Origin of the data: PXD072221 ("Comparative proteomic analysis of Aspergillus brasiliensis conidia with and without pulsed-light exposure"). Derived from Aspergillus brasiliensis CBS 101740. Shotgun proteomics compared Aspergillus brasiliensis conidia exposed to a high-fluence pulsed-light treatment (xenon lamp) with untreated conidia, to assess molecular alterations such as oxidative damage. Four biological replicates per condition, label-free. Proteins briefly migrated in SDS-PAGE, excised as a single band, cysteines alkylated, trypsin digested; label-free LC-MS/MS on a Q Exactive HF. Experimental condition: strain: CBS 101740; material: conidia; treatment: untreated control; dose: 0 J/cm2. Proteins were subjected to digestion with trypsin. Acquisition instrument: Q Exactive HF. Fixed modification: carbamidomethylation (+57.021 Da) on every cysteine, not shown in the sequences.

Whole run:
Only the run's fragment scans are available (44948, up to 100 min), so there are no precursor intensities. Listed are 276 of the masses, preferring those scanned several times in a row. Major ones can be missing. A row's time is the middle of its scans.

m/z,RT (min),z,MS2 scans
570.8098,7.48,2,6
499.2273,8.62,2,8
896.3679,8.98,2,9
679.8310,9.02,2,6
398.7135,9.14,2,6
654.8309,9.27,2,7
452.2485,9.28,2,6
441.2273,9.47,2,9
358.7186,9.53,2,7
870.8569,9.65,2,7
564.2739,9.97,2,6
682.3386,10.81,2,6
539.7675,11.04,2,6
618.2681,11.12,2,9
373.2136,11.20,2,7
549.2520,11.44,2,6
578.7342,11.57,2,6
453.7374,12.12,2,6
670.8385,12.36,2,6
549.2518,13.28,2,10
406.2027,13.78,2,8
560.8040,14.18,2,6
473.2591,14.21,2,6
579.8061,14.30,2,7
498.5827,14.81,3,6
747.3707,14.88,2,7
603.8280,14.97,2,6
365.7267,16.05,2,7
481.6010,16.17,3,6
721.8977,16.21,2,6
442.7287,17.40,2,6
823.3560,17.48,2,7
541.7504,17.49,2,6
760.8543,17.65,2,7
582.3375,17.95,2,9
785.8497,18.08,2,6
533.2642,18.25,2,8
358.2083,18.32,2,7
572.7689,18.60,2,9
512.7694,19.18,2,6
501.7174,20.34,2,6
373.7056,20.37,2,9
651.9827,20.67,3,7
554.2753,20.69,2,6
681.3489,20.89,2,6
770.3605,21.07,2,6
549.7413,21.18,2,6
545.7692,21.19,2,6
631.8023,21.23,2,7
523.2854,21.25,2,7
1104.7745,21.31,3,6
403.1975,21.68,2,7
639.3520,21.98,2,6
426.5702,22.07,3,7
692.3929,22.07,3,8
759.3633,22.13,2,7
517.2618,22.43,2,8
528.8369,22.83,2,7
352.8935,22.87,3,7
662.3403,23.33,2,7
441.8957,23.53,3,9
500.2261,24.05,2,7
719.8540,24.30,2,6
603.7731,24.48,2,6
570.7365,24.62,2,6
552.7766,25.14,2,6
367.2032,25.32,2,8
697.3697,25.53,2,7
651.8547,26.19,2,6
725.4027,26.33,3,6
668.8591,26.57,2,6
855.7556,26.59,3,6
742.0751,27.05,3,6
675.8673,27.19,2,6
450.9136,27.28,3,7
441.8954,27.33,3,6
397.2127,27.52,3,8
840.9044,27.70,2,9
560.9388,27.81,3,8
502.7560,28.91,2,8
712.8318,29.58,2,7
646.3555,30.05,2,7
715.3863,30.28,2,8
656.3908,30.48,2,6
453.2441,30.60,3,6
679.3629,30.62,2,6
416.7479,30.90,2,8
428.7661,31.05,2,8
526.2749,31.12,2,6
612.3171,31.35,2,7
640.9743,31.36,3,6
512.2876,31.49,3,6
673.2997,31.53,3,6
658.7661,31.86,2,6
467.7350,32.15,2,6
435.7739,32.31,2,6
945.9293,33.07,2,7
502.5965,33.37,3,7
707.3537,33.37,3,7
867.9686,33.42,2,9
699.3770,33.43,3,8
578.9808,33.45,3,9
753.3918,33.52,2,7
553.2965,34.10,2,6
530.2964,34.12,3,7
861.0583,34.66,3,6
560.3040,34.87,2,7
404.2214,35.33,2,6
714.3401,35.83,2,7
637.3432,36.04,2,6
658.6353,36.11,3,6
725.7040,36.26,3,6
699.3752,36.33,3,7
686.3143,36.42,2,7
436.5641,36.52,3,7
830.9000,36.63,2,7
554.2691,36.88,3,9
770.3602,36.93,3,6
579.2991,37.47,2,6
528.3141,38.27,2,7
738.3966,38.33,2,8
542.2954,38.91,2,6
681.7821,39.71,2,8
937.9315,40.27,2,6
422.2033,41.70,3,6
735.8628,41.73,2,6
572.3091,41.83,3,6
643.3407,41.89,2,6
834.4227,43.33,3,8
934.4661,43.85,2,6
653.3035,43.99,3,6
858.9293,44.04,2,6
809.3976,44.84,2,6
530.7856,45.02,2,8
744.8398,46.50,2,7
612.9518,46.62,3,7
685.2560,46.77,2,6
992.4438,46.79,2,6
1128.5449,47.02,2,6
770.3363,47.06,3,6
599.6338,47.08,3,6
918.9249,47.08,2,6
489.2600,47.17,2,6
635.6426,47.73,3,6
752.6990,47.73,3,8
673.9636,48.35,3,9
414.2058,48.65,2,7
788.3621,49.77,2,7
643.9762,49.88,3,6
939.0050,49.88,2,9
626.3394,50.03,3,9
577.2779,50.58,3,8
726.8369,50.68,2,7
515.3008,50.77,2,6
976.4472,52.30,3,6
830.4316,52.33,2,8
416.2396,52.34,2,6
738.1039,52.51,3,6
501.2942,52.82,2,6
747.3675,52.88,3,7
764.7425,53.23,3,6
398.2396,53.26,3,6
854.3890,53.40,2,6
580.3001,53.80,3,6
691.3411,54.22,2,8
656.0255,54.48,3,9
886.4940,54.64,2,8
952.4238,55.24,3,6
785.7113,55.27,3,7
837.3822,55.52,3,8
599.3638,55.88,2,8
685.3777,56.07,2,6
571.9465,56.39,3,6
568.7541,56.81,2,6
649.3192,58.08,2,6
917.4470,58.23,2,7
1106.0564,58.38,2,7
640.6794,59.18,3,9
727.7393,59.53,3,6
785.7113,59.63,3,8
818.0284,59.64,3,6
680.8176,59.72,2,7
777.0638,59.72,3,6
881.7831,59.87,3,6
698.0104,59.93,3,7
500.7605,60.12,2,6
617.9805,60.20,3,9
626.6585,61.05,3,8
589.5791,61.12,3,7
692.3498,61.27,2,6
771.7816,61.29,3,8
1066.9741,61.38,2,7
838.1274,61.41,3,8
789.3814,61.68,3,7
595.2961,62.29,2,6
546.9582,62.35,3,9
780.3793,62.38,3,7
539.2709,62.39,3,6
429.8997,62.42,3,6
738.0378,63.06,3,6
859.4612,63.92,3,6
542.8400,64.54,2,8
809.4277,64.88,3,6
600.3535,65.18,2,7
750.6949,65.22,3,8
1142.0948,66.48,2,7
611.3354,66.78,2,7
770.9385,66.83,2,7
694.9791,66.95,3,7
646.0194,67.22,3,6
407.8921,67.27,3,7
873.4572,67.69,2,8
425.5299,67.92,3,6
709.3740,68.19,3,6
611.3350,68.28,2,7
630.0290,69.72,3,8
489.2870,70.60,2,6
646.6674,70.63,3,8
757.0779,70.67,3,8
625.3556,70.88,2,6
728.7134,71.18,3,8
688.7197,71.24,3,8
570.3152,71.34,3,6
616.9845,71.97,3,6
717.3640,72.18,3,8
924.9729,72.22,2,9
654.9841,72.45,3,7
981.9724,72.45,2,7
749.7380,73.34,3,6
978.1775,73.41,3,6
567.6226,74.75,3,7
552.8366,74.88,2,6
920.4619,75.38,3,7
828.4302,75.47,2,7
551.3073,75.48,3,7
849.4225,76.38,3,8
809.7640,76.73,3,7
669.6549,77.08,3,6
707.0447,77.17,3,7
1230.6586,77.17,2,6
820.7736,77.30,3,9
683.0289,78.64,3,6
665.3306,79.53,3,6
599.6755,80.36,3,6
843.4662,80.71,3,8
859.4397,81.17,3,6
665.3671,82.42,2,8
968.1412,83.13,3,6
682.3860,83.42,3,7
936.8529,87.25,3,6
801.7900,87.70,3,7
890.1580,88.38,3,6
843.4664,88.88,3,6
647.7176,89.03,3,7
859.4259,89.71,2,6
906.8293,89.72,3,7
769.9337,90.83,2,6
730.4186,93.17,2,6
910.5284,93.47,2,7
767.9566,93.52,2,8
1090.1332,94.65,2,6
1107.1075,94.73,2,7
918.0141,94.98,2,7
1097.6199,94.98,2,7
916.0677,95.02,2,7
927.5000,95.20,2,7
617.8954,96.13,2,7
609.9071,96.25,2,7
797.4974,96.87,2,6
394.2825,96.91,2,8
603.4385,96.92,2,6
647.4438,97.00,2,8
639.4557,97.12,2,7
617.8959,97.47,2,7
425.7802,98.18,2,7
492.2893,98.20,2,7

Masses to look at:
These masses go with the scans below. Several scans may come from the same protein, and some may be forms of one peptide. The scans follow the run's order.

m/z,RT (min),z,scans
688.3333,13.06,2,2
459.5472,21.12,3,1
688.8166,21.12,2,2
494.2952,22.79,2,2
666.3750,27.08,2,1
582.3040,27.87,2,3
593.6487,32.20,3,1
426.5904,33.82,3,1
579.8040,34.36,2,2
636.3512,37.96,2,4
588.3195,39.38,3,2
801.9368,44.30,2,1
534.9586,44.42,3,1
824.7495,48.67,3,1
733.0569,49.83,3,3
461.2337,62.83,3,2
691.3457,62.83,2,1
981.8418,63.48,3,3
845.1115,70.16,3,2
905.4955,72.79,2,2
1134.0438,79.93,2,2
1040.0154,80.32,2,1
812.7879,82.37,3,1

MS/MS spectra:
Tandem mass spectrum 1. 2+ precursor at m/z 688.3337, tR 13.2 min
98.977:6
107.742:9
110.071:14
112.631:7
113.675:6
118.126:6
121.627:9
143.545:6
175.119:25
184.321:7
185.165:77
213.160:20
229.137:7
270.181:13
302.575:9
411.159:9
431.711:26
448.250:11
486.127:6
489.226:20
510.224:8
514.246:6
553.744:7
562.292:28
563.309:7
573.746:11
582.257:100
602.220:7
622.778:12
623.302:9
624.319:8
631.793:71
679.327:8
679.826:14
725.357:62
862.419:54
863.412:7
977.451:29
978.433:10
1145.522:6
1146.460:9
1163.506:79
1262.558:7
Match: IVGEDHYNTATR
Certainty: 0.99
From: ATP synthase subunit beta (ASPBRDRAFT_228390, A0A1L9UZR1)
Annotation: 175.119: y1 +R, 448.250: y4 +TAT, 562.292: y5 +N, 725.357: y6 +Y, 862.419: y7 +H, 431.711: y7^2, 977.451: y8 +D, 489.226: y8^2, 553.744: y9^2 +E, 1163.506: y10 +G, 582.257: y10^2, 1262.558: y11 +V, 631.793: y11^2, 213.160: b2 +IV, 270.181: b3 +G, 514.246: b5 +ED, 573.746: y10-NH3^2, 622.778: y11-H2O^2, 185.165: a2, 679.327: p-H2O^2, 679.826: p-NH3^2, 110.071: Imm-H

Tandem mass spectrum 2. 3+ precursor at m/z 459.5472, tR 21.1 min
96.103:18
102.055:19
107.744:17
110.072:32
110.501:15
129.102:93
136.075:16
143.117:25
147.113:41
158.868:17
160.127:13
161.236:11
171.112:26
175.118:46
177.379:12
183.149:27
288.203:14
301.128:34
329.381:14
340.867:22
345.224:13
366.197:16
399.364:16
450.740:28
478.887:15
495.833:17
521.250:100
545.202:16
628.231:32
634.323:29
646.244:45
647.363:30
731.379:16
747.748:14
Match: HYEDTPICSVR
Certainty: 0.99
From: ATP-dependent 6-phosphofructokinase (ASPBRDRAFT_58280, A0A1L9U9F6)
Annotation: 175.118: y1 +R, 521.250: y4 +CSV, 634.323: y5 +I, 731.379: y6 +P, 366.197: y6^2, 301.128: b2 +HY, 545.202: b4 +ED, 646.244: b5 +T, 628.231: b5-H2O, 102.055: Imm-E, 110.072: Imm-H, 136.075: Imm-Y

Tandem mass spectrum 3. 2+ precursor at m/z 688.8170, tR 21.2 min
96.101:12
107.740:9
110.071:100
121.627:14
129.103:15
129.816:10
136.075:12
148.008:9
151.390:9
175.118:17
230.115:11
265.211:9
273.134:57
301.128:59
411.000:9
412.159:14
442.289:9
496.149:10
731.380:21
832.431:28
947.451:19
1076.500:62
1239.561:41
Same neutral mass as scan 2, at another charge and at about the same time. Shared peaks include that scan's b2, y1 and y6.
Match: HYEDTPICSVR
Certainty: 0.99
From: ATP-dependent 6-phosphofructokinase (ASPBRDRAFT_58280, A0A1L9U9F6)
Annotation: 175.118: y1 +R, 731.380: y6, 832.431: y7 +T, 947.451: y8 +D, 1076.500: y9 +E, 1239.561: y10 +Y, 301.128: b2 +HY, 412.159: b3-H2O, 273.134: a2, 110.071: Imm-H, 136.075: Imm-Y

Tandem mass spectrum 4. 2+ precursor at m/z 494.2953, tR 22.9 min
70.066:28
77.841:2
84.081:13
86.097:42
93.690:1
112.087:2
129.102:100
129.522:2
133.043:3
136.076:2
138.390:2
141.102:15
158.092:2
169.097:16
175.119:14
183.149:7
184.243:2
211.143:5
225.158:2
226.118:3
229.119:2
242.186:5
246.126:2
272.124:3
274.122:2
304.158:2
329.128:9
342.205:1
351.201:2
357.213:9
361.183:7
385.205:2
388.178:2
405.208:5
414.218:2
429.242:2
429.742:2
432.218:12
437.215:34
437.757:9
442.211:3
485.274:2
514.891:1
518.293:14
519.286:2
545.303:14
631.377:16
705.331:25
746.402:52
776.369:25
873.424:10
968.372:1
Match: IKDILTER
Certainty: 0.99
From: ATP-dependent 6-phosphofructokinase (ASPBRDRAFT_58280, A0A1L9U9F6)
Annotation: 175.119: y1 +R, 304.158: y2 +E, 405.208: y3 +T, 518.293: y4 +L, 631.377: y5 +I, 746.402: y6 +D, 437.757: y7^2 +K, 242.186: b2 +IK, 357.213: b3 +D, 158.092: y1-NH3, 429.242: y7-NH3^2, 225.158: b2-NH3, 84.081: Imm-K-NH3, 86.097: Imm-L/I, 112.087: Imm-R-NH3

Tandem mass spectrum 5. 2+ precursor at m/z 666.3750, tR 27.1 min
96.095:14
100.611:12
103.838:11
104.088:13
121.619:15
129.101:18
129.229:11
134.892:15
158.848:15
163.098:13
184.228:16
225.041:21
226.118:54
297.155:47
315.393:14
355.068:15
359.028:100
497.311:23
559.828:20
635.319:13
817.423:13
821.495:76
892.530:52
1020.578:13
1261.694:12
Match: [Acetyl]-ATPQAPVQPPKR
Certainty: 0.90
From: ATP-dependent 6-phosphofructokinase (ASPBRDRAFT_58280, A0A1L9U9F6)
Annotation: 497.311: y4, 821.495: y7 +PVQ, 892.530: y8 +A, 1020.578: y9 +Q, 817.423: b8-H2O, 297.155: internal PQA

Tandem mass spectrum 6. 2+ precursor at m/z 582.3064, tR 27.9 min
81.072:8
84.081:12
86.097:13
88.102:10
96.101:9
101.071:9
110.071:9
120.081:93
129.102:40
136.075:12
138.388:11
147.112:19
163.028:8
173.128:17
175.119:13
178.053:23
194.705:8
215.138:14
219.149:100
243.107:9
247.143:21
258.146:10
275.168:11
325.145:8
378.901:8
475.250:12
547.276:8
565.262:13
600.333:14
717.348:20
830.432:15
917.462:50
Match: FVSLNQAEQK
Certainty: 0.99
From: Guanine nucleotide-binding protein subunit alpha (ASPBRDRAFT_509360, A0A1L9UPM5)
Annotation: 147.112: y1 +K, 275.168: y2 +Q, 475.250: y4 +AE, 717.348: y6 +NQ, 830.432: y7 +L, 917.462: y8 +S, 247.143: b2 +FV, 129.102: y1-H2O, 258.146: y2-NH3, 219.149: a2, 243.107: internal NQ, 84.081: Imm-K-NH3, 86.097: Imm-L/I, 101.071: Imm-Q, 120.081: Imm-F

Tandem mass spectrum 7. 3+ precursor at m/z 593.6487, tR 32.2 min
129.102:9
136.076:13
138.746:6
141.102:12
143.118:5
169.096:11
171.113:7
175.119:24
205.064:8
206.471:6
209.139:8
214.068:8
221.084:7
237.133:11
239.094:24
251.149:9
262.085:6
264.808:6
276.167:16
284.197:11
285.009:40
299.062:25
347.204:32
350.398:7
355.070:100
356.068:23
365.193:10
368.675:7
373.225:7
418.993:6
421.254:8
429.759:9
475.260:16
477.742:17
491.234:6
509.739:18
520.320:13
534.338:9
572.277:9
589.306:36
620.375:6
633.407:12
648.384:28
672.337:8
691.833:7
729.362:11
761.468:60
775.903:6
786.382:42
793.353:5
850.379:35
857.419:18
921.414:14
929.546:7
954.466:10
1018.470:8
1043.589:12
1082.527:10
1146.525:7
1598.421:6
Match: IGIIHVGAPAGGM[Oxidation]NQATR
Certainty: 0.99
From: ATP-dependent 6-phosphofructokinase (ASPBRDRAFT_58280, A0A1L9U9F6)
Annotation: 175.119: y1 +R, 276.167: y2 +T, 347.204: y3 +A, 475.260: y4 +Q, 589.306: y5 +N, 368.675: y6^2 +M[Oxidation], 793.353: y7 +G, 850.379: y8 +G, 921.414: y9 +A, 1018.470: y10 +P, 509.739: y10^2, 1146.525: y12 +GA, 691.833: y14^2 +HV, 171.113: b2 +IG, 284.197: b3 +I, 534.338: b5 +IH, 633.407: b6 +V, 761.468: b8 +GA, 429.759: b9^2 +P, 929.546: b10 +A, 1043.589: b12 +GG, 572.277: y5-NH3, 672.337: y6-CH4SO, 729.362: y7-CH4SO, 786.382: y8-CH4SO, 857.419: y9-CH4SO, 954.466: y10-CH4SO, 477.742: y10-CH4SO^2, 1082.527: y12-CH4SO, 143.118: a2, 262.085: internal GGM[Oxidation], 365.193: internal HVGA, 421.254: internal GIIH

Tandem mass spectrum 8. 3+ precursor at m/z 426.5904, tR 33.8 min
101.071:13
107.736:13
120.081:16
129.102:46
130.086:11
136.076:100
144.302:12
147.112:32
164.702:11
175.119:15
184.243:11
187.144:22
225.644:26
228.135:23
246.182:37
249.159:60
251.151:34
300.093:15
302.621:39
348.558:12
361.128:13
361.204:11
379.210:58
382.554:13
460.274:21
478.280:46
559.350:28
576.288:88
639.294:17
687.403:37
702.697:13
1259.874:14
Match: IHQVIGAVVDVK
Certainty: 0.99
From: ATP synthase subunit beta (ASPBRDRAFT_228390, A0A1L9UZR1)
Annotation: 147.112: y1 +K, 246.182: y2 +V, 361.204: y3 +D, 460.274: y4 +V, 559.350: y5 +V, 687.403: y7 +GA, 251.151: b2 +IH, 379.210: b3 +Q, 478.280: b4 +V, 129.102: y1-H2O, 130.086: y1-NH3, 228.135: internal GAV, 101.071: Imm-Q

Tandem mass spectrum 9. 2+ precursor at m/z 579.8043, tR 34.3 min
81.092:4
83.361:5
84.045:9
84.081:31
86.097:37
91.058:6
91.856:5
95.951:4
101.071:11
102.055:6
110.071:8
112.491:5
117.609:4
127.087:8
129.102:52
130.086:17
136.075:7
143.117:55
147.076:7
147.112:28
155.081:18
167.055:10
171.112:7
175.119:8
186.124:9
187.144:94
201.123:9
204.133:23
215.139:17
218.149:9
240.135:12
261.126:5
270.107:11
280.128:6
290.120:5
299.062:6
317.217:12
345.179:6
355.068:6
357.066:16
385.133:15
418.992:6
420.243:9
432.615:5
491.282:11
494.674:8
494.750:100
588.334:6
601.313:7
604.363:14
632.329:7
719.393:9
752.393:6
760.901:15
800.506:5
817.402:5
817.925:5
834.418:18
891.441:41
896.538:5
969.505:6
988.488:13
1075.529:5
Match: GLPGDDLATTAK
Certainty: 0.99
From: ATP-dependent 6-phosphofructokinase (ASPBRDRAFT_58280, A0A1L9U9F6)
Annotation: 147.112: y1 +K, 218.149: y2 +A, 420.243: y4 +TT, 491.282: y5 +A, 604.363: y6 +L, 719.393: y7 +D, 834.418: y8 +D, 891.441: y9 +G, 988.488: y10 +P, 494.750: y10^2, 171.112: b2 +GL, 129.102: y1-H2O, 130.086: y1-NH3, 201.123: y2-NH3, 143.117: a2, 127.087: internal PG-CO, 155.081: internal PG, 270.107: internal PGD, 385.133: internal PGDD, 84.081: Imm-K-NH3, 86.097: Imm-L/I

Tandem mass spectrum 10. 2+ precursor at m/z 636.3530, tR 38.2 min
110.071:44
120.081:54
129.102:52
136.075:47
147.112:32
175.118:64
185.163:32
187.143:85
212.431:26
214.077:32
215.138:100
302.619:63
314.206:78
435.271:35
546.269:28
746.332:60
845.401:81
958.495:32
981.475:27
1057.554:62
Match: TIVIVAEGAQDR
Certainty: 0.99
From: ATP-dependent 6-phosphofructokinase (ASPBRDRAFT_58280, A0A1L9U9F6)
Annotation: 175.118: y1 +R, 546.269: y5, 746.332: y7 +AE, 845.401: y8 +V, 958.495: y9 +I, 1057.554: y10 +V, 215.138: b2 +TI, 314.206: b3 +V, 187.143: a2

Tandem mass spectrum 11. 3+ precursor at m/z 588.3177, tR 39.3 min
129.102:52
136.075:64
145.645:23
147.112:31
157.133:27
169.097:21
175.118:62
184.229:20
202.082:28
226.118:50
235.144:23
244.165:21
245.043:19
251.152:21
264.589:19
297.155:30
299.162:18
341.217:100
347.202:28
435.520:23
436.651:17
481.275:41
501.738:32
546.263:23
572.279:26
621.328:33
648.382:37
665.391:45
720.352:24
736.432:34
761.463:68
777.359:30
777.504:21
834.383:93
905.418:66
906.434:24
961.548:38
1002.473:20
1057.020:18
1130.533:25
Against scan 7, the neutral mass is about 15.99 Da lighter. Shared peaks include that scan's b8, y1 and y3. Shifted by that mass, divided by the ion's charge: that scan's y7 to 777.359, y8 to 834.383, y9 to 905.418, y10 to 1002.473, y10^2 to 501.738.
Match: IGIIHVGAPAGGMNQATR
Certainty: 0.90
From: ATP-dependent 6-phosphofructokinase (ASPBRDRAFT_58280, A0A1L9U9F6)
Annotation: 175.118: y1 +R, 347.202: y3 +AT, 777.359: y7, 834.383: y8 +G, 905.418: y9 +A, 1002.473: y10 +P, 501.738: y10^2, 1130.533: y12 +GA, 761.463: b8, 572.279: y5-NH3, 226.118: internal GAP, 297.155: internal GAPA

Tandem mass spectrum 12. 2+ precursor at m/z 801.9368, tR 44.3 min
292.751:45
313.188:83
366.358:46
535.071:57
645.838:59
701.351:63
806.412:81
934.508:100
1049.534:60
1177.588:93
Match: AIQLQDKFENLGAR
Certainty: 0.90
From: Heat shock protein 60 (ASPBRDRAFT_47855, A0A1L9U6L5)
Annotation: 806.412: y7, 934.508: y8 +K, 1049.534: y9 +D, 1177.588: y10 +Q, 645.838: y11^2 +L, 313.188: b3 +AIQ, 701.351: y12-NH3^2

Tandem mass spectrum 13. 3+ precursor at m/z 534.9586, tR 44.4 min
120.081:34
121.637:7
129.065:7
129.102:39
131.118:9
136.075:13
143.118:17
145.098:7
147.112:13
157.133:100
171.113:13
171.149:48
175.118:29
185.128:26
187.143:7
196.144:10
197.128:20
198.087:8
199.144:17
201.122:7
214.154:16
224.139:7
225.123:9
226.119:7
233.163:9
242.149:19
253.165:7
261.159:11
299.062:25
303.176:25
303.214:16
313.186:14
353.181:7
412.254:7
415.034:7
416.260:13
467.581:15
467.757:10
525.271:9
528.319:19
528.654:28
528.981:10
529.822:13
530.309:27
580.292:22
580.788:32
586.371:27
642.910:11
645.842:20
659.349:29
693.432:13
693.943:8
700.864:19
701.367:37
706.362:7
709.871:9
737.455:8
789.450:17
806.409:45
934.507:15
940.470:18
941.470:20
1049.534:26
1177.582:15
Same neutral mass as scan 12, at another charge and at about the same time. The peaks in common include that scan's b3, y7, y8, y9, y10 and y11^2.
Match: AIQLQDKFENLGAR
Certainty: 0.99
From: Heat shock protein 60 (ASPBRDRAFT_47855, A0A1L9U6L5)
Annotation: 175.118: y1 +R, 303.176: y3 +GA, 416.260: y4 +L, 659.349: y6 +EN, 806.409: y7 +F, 934.507: y8 +K, 467.757: y8^2, 1049.534: y9 +D, 525.271: y9^2, 1177.582: y10 +Q, 645.842: y11^2 +L, 709.871: y12^2 +Q, 185.128: b2 +AI, 313.186: b3 +Q, 580.292: y10-H2O^2, 580.788: y10-NH3^2, 700.864: y12-H2O^2, 706.362: b13-NH3^2, 157.133: a2, 129.065: internal GA, 143.118: internal LG-CO, 171.113: internal LG, 214.154: internal IQ-CO, 242.149: internal IQ, 120.081: Imm-F

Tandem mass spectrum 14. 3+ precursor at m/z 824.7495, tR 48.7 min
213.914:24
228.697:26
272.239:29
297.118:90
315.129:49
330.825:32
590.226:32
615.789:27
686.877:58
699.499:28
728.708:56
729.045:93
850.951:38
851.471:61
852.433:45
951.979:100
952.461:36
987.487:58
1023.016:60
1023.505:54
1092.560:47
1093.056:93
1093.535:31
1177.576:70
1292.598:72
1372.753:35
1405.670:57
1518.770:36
Match: EGQLAAAQNALLDSSTGKEDQVAR
Certainty: 0.90
From: t-SNARE coiled-coil homology domain-containing protein (ASPBRDRAFT_418688, A0A1L9U4B8)
Annotation: 1177.576: y11, 1292.598: y12 +D, 1405.670: y13 +L, 1518.770: y14 +L, 852.433: y16^2 +NA, 951.979: y18^2 +AQ, 987.487: y19^2 +A, 1023.016: y20^2 +A, 315.129: b3 +EGQ, 297.118: b3-H2O

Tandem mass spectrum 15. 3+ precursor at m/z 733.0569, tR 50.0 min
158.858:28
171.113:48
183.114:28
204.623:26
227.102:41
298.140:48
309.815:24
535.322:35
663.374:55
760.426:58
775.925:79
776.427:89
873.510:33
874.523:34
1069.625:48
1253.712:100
Match: AVLDM[Oxidation]TPEAPSPVITIRENK
Certainty: 0.90
From: ATP-dependent 6-phosphofructokinase (ASPBRDRAFT_58280, A0A1L9U9F6)
Annotation: 760.426: y6, 873.510: y7 +I, 1069.625: y9 +PV, 535.322: y9^2, 1253.712: y11 +PS, 775.925: y14^2 +PEA, 171.113: b2 +AV, 227.102: internal PE, 298.140: internal PEA, 776.427: y14^2+i

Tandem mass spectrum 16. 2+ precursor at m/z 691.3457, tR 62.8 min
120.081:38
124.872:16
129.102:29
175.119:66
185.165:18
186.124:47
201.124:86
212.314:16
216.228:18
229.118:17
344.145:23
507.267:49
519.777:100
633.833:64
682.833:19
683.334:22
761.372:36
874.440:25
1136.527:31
Match: DIDFLRDNFAR
Certainty: 0.99
From: ATP-dependent 6-phosphofructokinase (ASPBRDRAFT_58280, A0A1L9U9F6)
Annotation: 175.119: y1 +R, 507.267: y4 +NFA, 519.777: y8^2, 633.833: y10^2 +ID, 229.118: b2 +DI, 344.145: b3 +D, 1136.527: b9, 761.372: y6-NH3, 201.124: a2, 682.833: p-NH3^2, 120.081: Imm-F, 683.334: p-NH3^2+i

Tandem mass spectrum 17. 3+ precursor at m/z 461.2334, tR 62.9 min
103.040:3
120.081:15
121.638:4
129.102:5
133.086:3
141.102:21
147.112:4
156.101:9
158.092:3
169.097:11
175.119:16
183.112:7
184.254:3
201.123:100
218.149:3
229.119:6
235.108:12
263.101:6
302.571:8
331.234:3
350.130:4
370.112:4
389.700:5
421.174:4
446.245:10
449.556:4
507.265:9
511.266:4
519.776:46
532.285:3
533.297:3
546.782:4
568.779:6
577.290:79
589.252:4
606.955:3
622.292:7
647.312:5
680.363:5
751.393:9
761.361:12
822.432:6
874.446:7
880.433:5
Same neutral mass as scan 16, in a different charge state and at about the same time. Shared peaks include that scan's b2, y1, y4 and y8^2.
Match: DIDFLRDNFAR
Certainty: 0.99
From: ATP-dependent 6-phosphofructokinase (ASPBRDRAFT_58280, A0A1L9U9F6)
Annotation: 175.119: y1 +R, 507.265: y4 +NFA, 622.292: y5 +D, 389.700: y6^2 +R, 446.245: y7^2 +L, 519.776: y8^2 +F, 577.290: y9^2 +D, 229.119: b2 +DI, 568.779: b9^2, 158.092: y1-NH3, 761.361: y6-NH3, 874.446: y7-NH3, 511.266: y8-NH3^2, 201.123: a2, 235.108: internal DF-CO, 263.101: internal DF, 532.285: internal DFLR, 120.081: Imm-F

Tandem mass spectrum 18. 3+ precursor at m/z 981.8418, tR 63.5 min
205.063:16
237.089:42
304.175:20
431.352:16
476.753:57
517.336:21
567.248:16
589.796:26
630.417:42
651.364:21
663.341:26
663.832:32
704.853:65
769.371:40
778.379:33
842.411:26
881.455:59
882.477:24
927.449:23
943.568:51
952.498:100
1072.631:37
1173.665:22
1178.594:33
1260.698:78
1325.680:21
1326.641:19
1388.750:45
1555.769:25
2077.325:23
Match: FRPIHTEAPEFTEQSTEAEILVTGIK
Certainty: 0.99
From: ATP synthase subunit beta (ASPBRDRAFT_228390, A0A1L9UZR1)
Annotation: 517.336: y5, 630.417: y6 +L, 943.568: y9 +AEI, 1072.631: y10 +E, 1173.665: y11 +T, 1260.698: y12 +S, 1388.750: y13 +Q, 304.175: b2 +FR, 651.364: b5 +PIH, 881.455: b7 +TE, 952.498: b8 +A, 476.753: b8^2, 1178.594: b10 +PE, 589.796: b10^2, 1325.680: b11 +F, 663.341: b11^2, 1555.769: b13 +TE, 778.379: b13^2, 842.411: b14^2 +Q, 704.853: b12-H2O^2, 769.371: b13-H2O^2, 927.449: b16-H2O^2

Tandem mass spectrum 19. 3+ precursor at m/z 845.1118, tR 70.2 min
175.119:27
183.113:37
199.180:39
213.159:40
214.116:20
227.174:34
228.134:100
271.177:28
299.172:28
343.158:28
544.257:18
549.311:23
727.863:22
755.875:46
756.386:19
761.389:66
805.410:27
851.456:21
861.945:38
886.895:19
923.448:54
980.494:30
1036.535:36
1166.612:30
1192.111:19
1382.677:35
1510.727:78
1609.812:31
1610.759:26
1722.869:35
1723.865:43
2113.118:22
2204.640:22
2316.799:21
Match: GVAAANDLVLVGASESVEIYKDGQK
Certainty: 0.90
From: Integral membrane bound transporter domain-containing protein (ASPBRDRAFT_117004, A0A1L9UUZ8)
Annotation: 851.456: y7, 980.494: y8 +E, 1166.612: y10 +SV, 1382.677: y12 +SE, 1510.727: y14 +GA, 755.875: y14^2, 1609.812: y15 +V, 805.410: y15^2, 1722.869: y16 +L, 861.945: y16^2, 228.134: b3 +GVA, 299.172: b4 +A, 271.177: a4, 213.159: internal LV, 214.116: internal AAA, 343.158: internal NDL, 1723.865: y16+i

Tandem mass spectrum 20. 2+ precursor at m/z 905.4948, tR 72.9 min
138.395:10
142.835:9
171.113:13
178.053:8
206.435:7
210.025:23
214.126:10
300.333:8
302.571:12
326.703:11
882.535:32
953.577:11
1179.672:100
Match: AVLDMTPEAPSPVITIR
Certainty: 0.90
From: ATP-dependent 6-phosphofructokinase (ASPBRDRAFT_58280, A0A1L9U9F6)
Annotation: 882.535: y8, 953.577: y9 +A, 1179.672: y11 +PE, 171.113: b2 +AV

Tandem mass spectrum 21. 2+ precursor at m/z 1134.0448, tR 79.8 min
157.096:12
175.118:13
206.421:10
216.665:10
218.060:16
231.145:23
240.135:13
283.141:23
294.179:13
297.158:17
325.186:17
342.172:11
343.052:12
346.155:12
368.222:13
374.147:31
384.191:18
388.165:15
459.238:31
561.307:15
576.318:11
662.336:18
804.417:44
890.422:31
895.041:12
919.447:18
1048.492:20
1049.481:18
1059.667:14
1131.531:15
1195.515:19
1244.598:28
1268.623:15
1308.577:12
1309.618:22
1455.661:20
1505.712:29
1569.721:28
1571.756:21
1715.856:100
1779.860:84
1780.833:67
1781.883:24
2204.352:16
Match: no peptide assigned

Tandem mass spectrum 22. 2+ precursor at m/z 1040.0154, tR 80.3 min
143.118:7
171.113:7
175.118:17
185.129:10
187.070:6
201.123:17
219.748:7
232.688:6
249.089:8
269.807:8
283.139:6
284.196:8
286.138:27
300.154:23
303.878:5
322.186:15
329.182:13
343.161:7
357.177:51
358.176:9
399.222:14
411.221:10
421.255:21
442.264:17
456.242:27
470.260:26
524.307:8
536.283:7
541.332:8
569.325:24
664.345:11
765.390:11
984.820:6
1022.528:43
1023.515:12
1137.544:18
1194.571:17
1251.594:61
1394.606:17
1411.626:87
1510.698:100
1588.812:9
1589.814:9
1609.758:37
Match: GIDALVVCGGDGSLTGADVFR
Certainty: 0.99
From: ATP-dependent 6-phosphofructokinase (ASPBRDRAFT_58280, A0A1L9U9F6)
Annotation: 175.118: y1 +R, 322.186: y2 +F, 421.255: y3 +V, 536.283: y4 +D, 664.345: y6 +GA, 765.390: y7 +T, 1022.528: y10 +GSL, 1137.544: y11 +D, 1194.571: y12 +G, 1251.594: y13 +G, 1411.626: y14 +C, 1510.698: y15 +V, 1609.758: y16 +V, 171.113: b2 +GI, 286.138: b3 +D, 357.177: b4 +A, 470.260: b5 +L, 569.325: b6 +V, 1394.606: y14-NH3, 143.118: a2, 329.182: a4, 442.264: a5, 541.332: a6, 185.129: internal AL, 187.070: internal DA, 201.123: internal SL, 284.196: internal ALV, 300.154: internal IDA, 343.161: internal GADV, 399.222: internal DALV

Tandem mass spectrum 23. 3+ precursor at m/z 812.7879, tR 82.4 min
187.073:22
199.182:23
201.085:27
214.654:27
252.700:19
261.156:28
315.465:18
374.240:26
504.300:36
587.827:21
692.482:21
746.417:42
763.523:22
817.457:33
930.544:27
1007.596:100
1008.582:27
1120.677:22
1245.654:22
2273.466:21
Match: RPLVIIAEDIEGEALAVCILNK
Certainty: 0.90
From: Heat shock protein 60 (ASPBRDRAFT_47855, A0A1L9U6L5)
Annotation: 261.156: y2 +NK, 374.240: y3 +L, 746.417: y6 +VCI, 817.457: y7 +A, 930.544: y8 +L, 692.482: b6, 763.523: b7 +A, 1007.596: b9 +ED, 504.300: b9^2, 1120.677: b10 +I, 187.073: internal EG, 201.085: internal AE

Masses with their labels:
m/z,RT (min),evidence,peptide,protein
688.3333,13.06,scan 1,IVGEDHYNTATR,ATP synthase subunit beta (A0A1L9UZR1)
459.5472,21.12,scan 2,HYEDTPICSVR,ATP-dependent 6-phosphofructokinase (A0A1L9U9F6)
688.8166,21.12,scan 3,HYEDTPICSVR,ATP-dependent 6-phosphofructokinase (A0A1L9U9F6)
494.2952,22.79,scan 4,IKDILTER,ATP-dependent 6-phosphofructokinase (A0A1L9U9F6)
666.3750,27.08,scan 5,[Acetyl]-ATPQAPVQPPKR,ATP-dependent 6-phosphofructokinase (A0A1L9U9F6)
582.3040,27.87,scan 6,FVSLNQAEQK,Guanine nucleotide-binding protein subunit alpha (A0A1L9UPM5)
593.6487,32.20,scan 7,IGIIHVGAPAGGM[Oxidation]NQATR,ATP-dependent 6-phosphofructokinase (A0A1L9U9F6)
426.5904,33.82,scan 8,IHQVIGAVVDVK,ATP synthase subunit beta (A0A1L9UZR1)
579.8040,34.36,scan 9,GLPGDDLATTAK,ATP-dependent 6-phosphofructokinase (A0A1L9U9F6)
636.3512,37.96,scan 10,TIVIVAEGAQDR,ATP-dependent 6-phosphofructokinase (A0A1L9U9F6)
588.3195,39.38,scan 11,IGIIHVGAPAGGMNQATR,ATP-dependent 6-phosphofructokinase (A0A1L9U9F6)
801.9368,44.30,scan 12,AIQLQDKFENLGAR,Heat shock protein 60 (A0A1L9U6L5)
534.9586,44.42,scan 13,AIQLQDKFENLGAR,Heat shock protein 60 (A0A1L9U6L5)
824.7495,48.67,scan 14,EGQLAAAQNALLDSSTGKEDQVAR,t-SNARE coiled-coil homology domain-containing protein (A0A1L9U4B8)
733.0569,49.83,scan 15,AVLDM[Oxidation]TPEAPSPVITIRENK,ATP-dependent 6-phosphofructokinase (A0A1L9U9F6)
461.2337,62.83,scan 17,DIDFLRDNFAR,ATP-dependent 6-phosphofructokinase (A0A1L9U9F6)
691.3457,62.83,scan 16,DIDFLRDNFAR,ATP-dependent 6-phosphofructokinase (A0A1L9U9F6)
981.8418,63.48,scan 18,FRPIHTEAPEFTEQSTEAEILVTGIK,ATP synthase subunit beta (A0A1L9UZR1)
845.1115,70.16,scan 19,GVAAANDLVLVGASESVEIYKDGQK,Integral membrane bound transporter domain-containing protein (A0A1L9UUZ8)
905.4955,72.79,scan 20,AVLDMTPEAPSPVITIR,ATP-dependent 6-phosphofructokinase (A0A1L9U9F6)
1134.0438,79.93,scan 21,not assigned,-
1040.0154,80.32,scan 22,GIDALVVCGGDGSLTGADVFR,ATP-dependent 6-phosphofructokinase (A0A1L9U9F6)
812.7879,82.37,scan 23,RPLVIIAEDIEGEALAVCILNK,Heat shock protein 60 (A0A1L9U6L5)

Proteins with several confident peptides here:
- Scans 1, 8 and 18: 3 peptides of ATP synthase subunit beta (ASPBRDRAFT_228390, A0A1L9UZR1). These scans cover residues 50-61, 151-176 and 399-410 of its 518 residues.
- Scans 2, 3, 4, 5, 7, 9, 10, 11, 15, 16, 17, 20 and 22: 10 peptides of ATP-dependent 6-phosphofructokinase (ASPBRDRAFT_58280, A0A1L9U9F6). These scans cover residues 2-13, 107-127, 257-268, 278-285, 322-341, 405-422, 448-458, 481-492 and 617-627 of its 783 residues.
- Scans 12, 13 and 23: 2 peptides of Heat shock protein 60 (ASPBRDRAFT_47855, A0A1L9U6L5). These scans cover residues 91-104 and 277-298 of its 587 residues.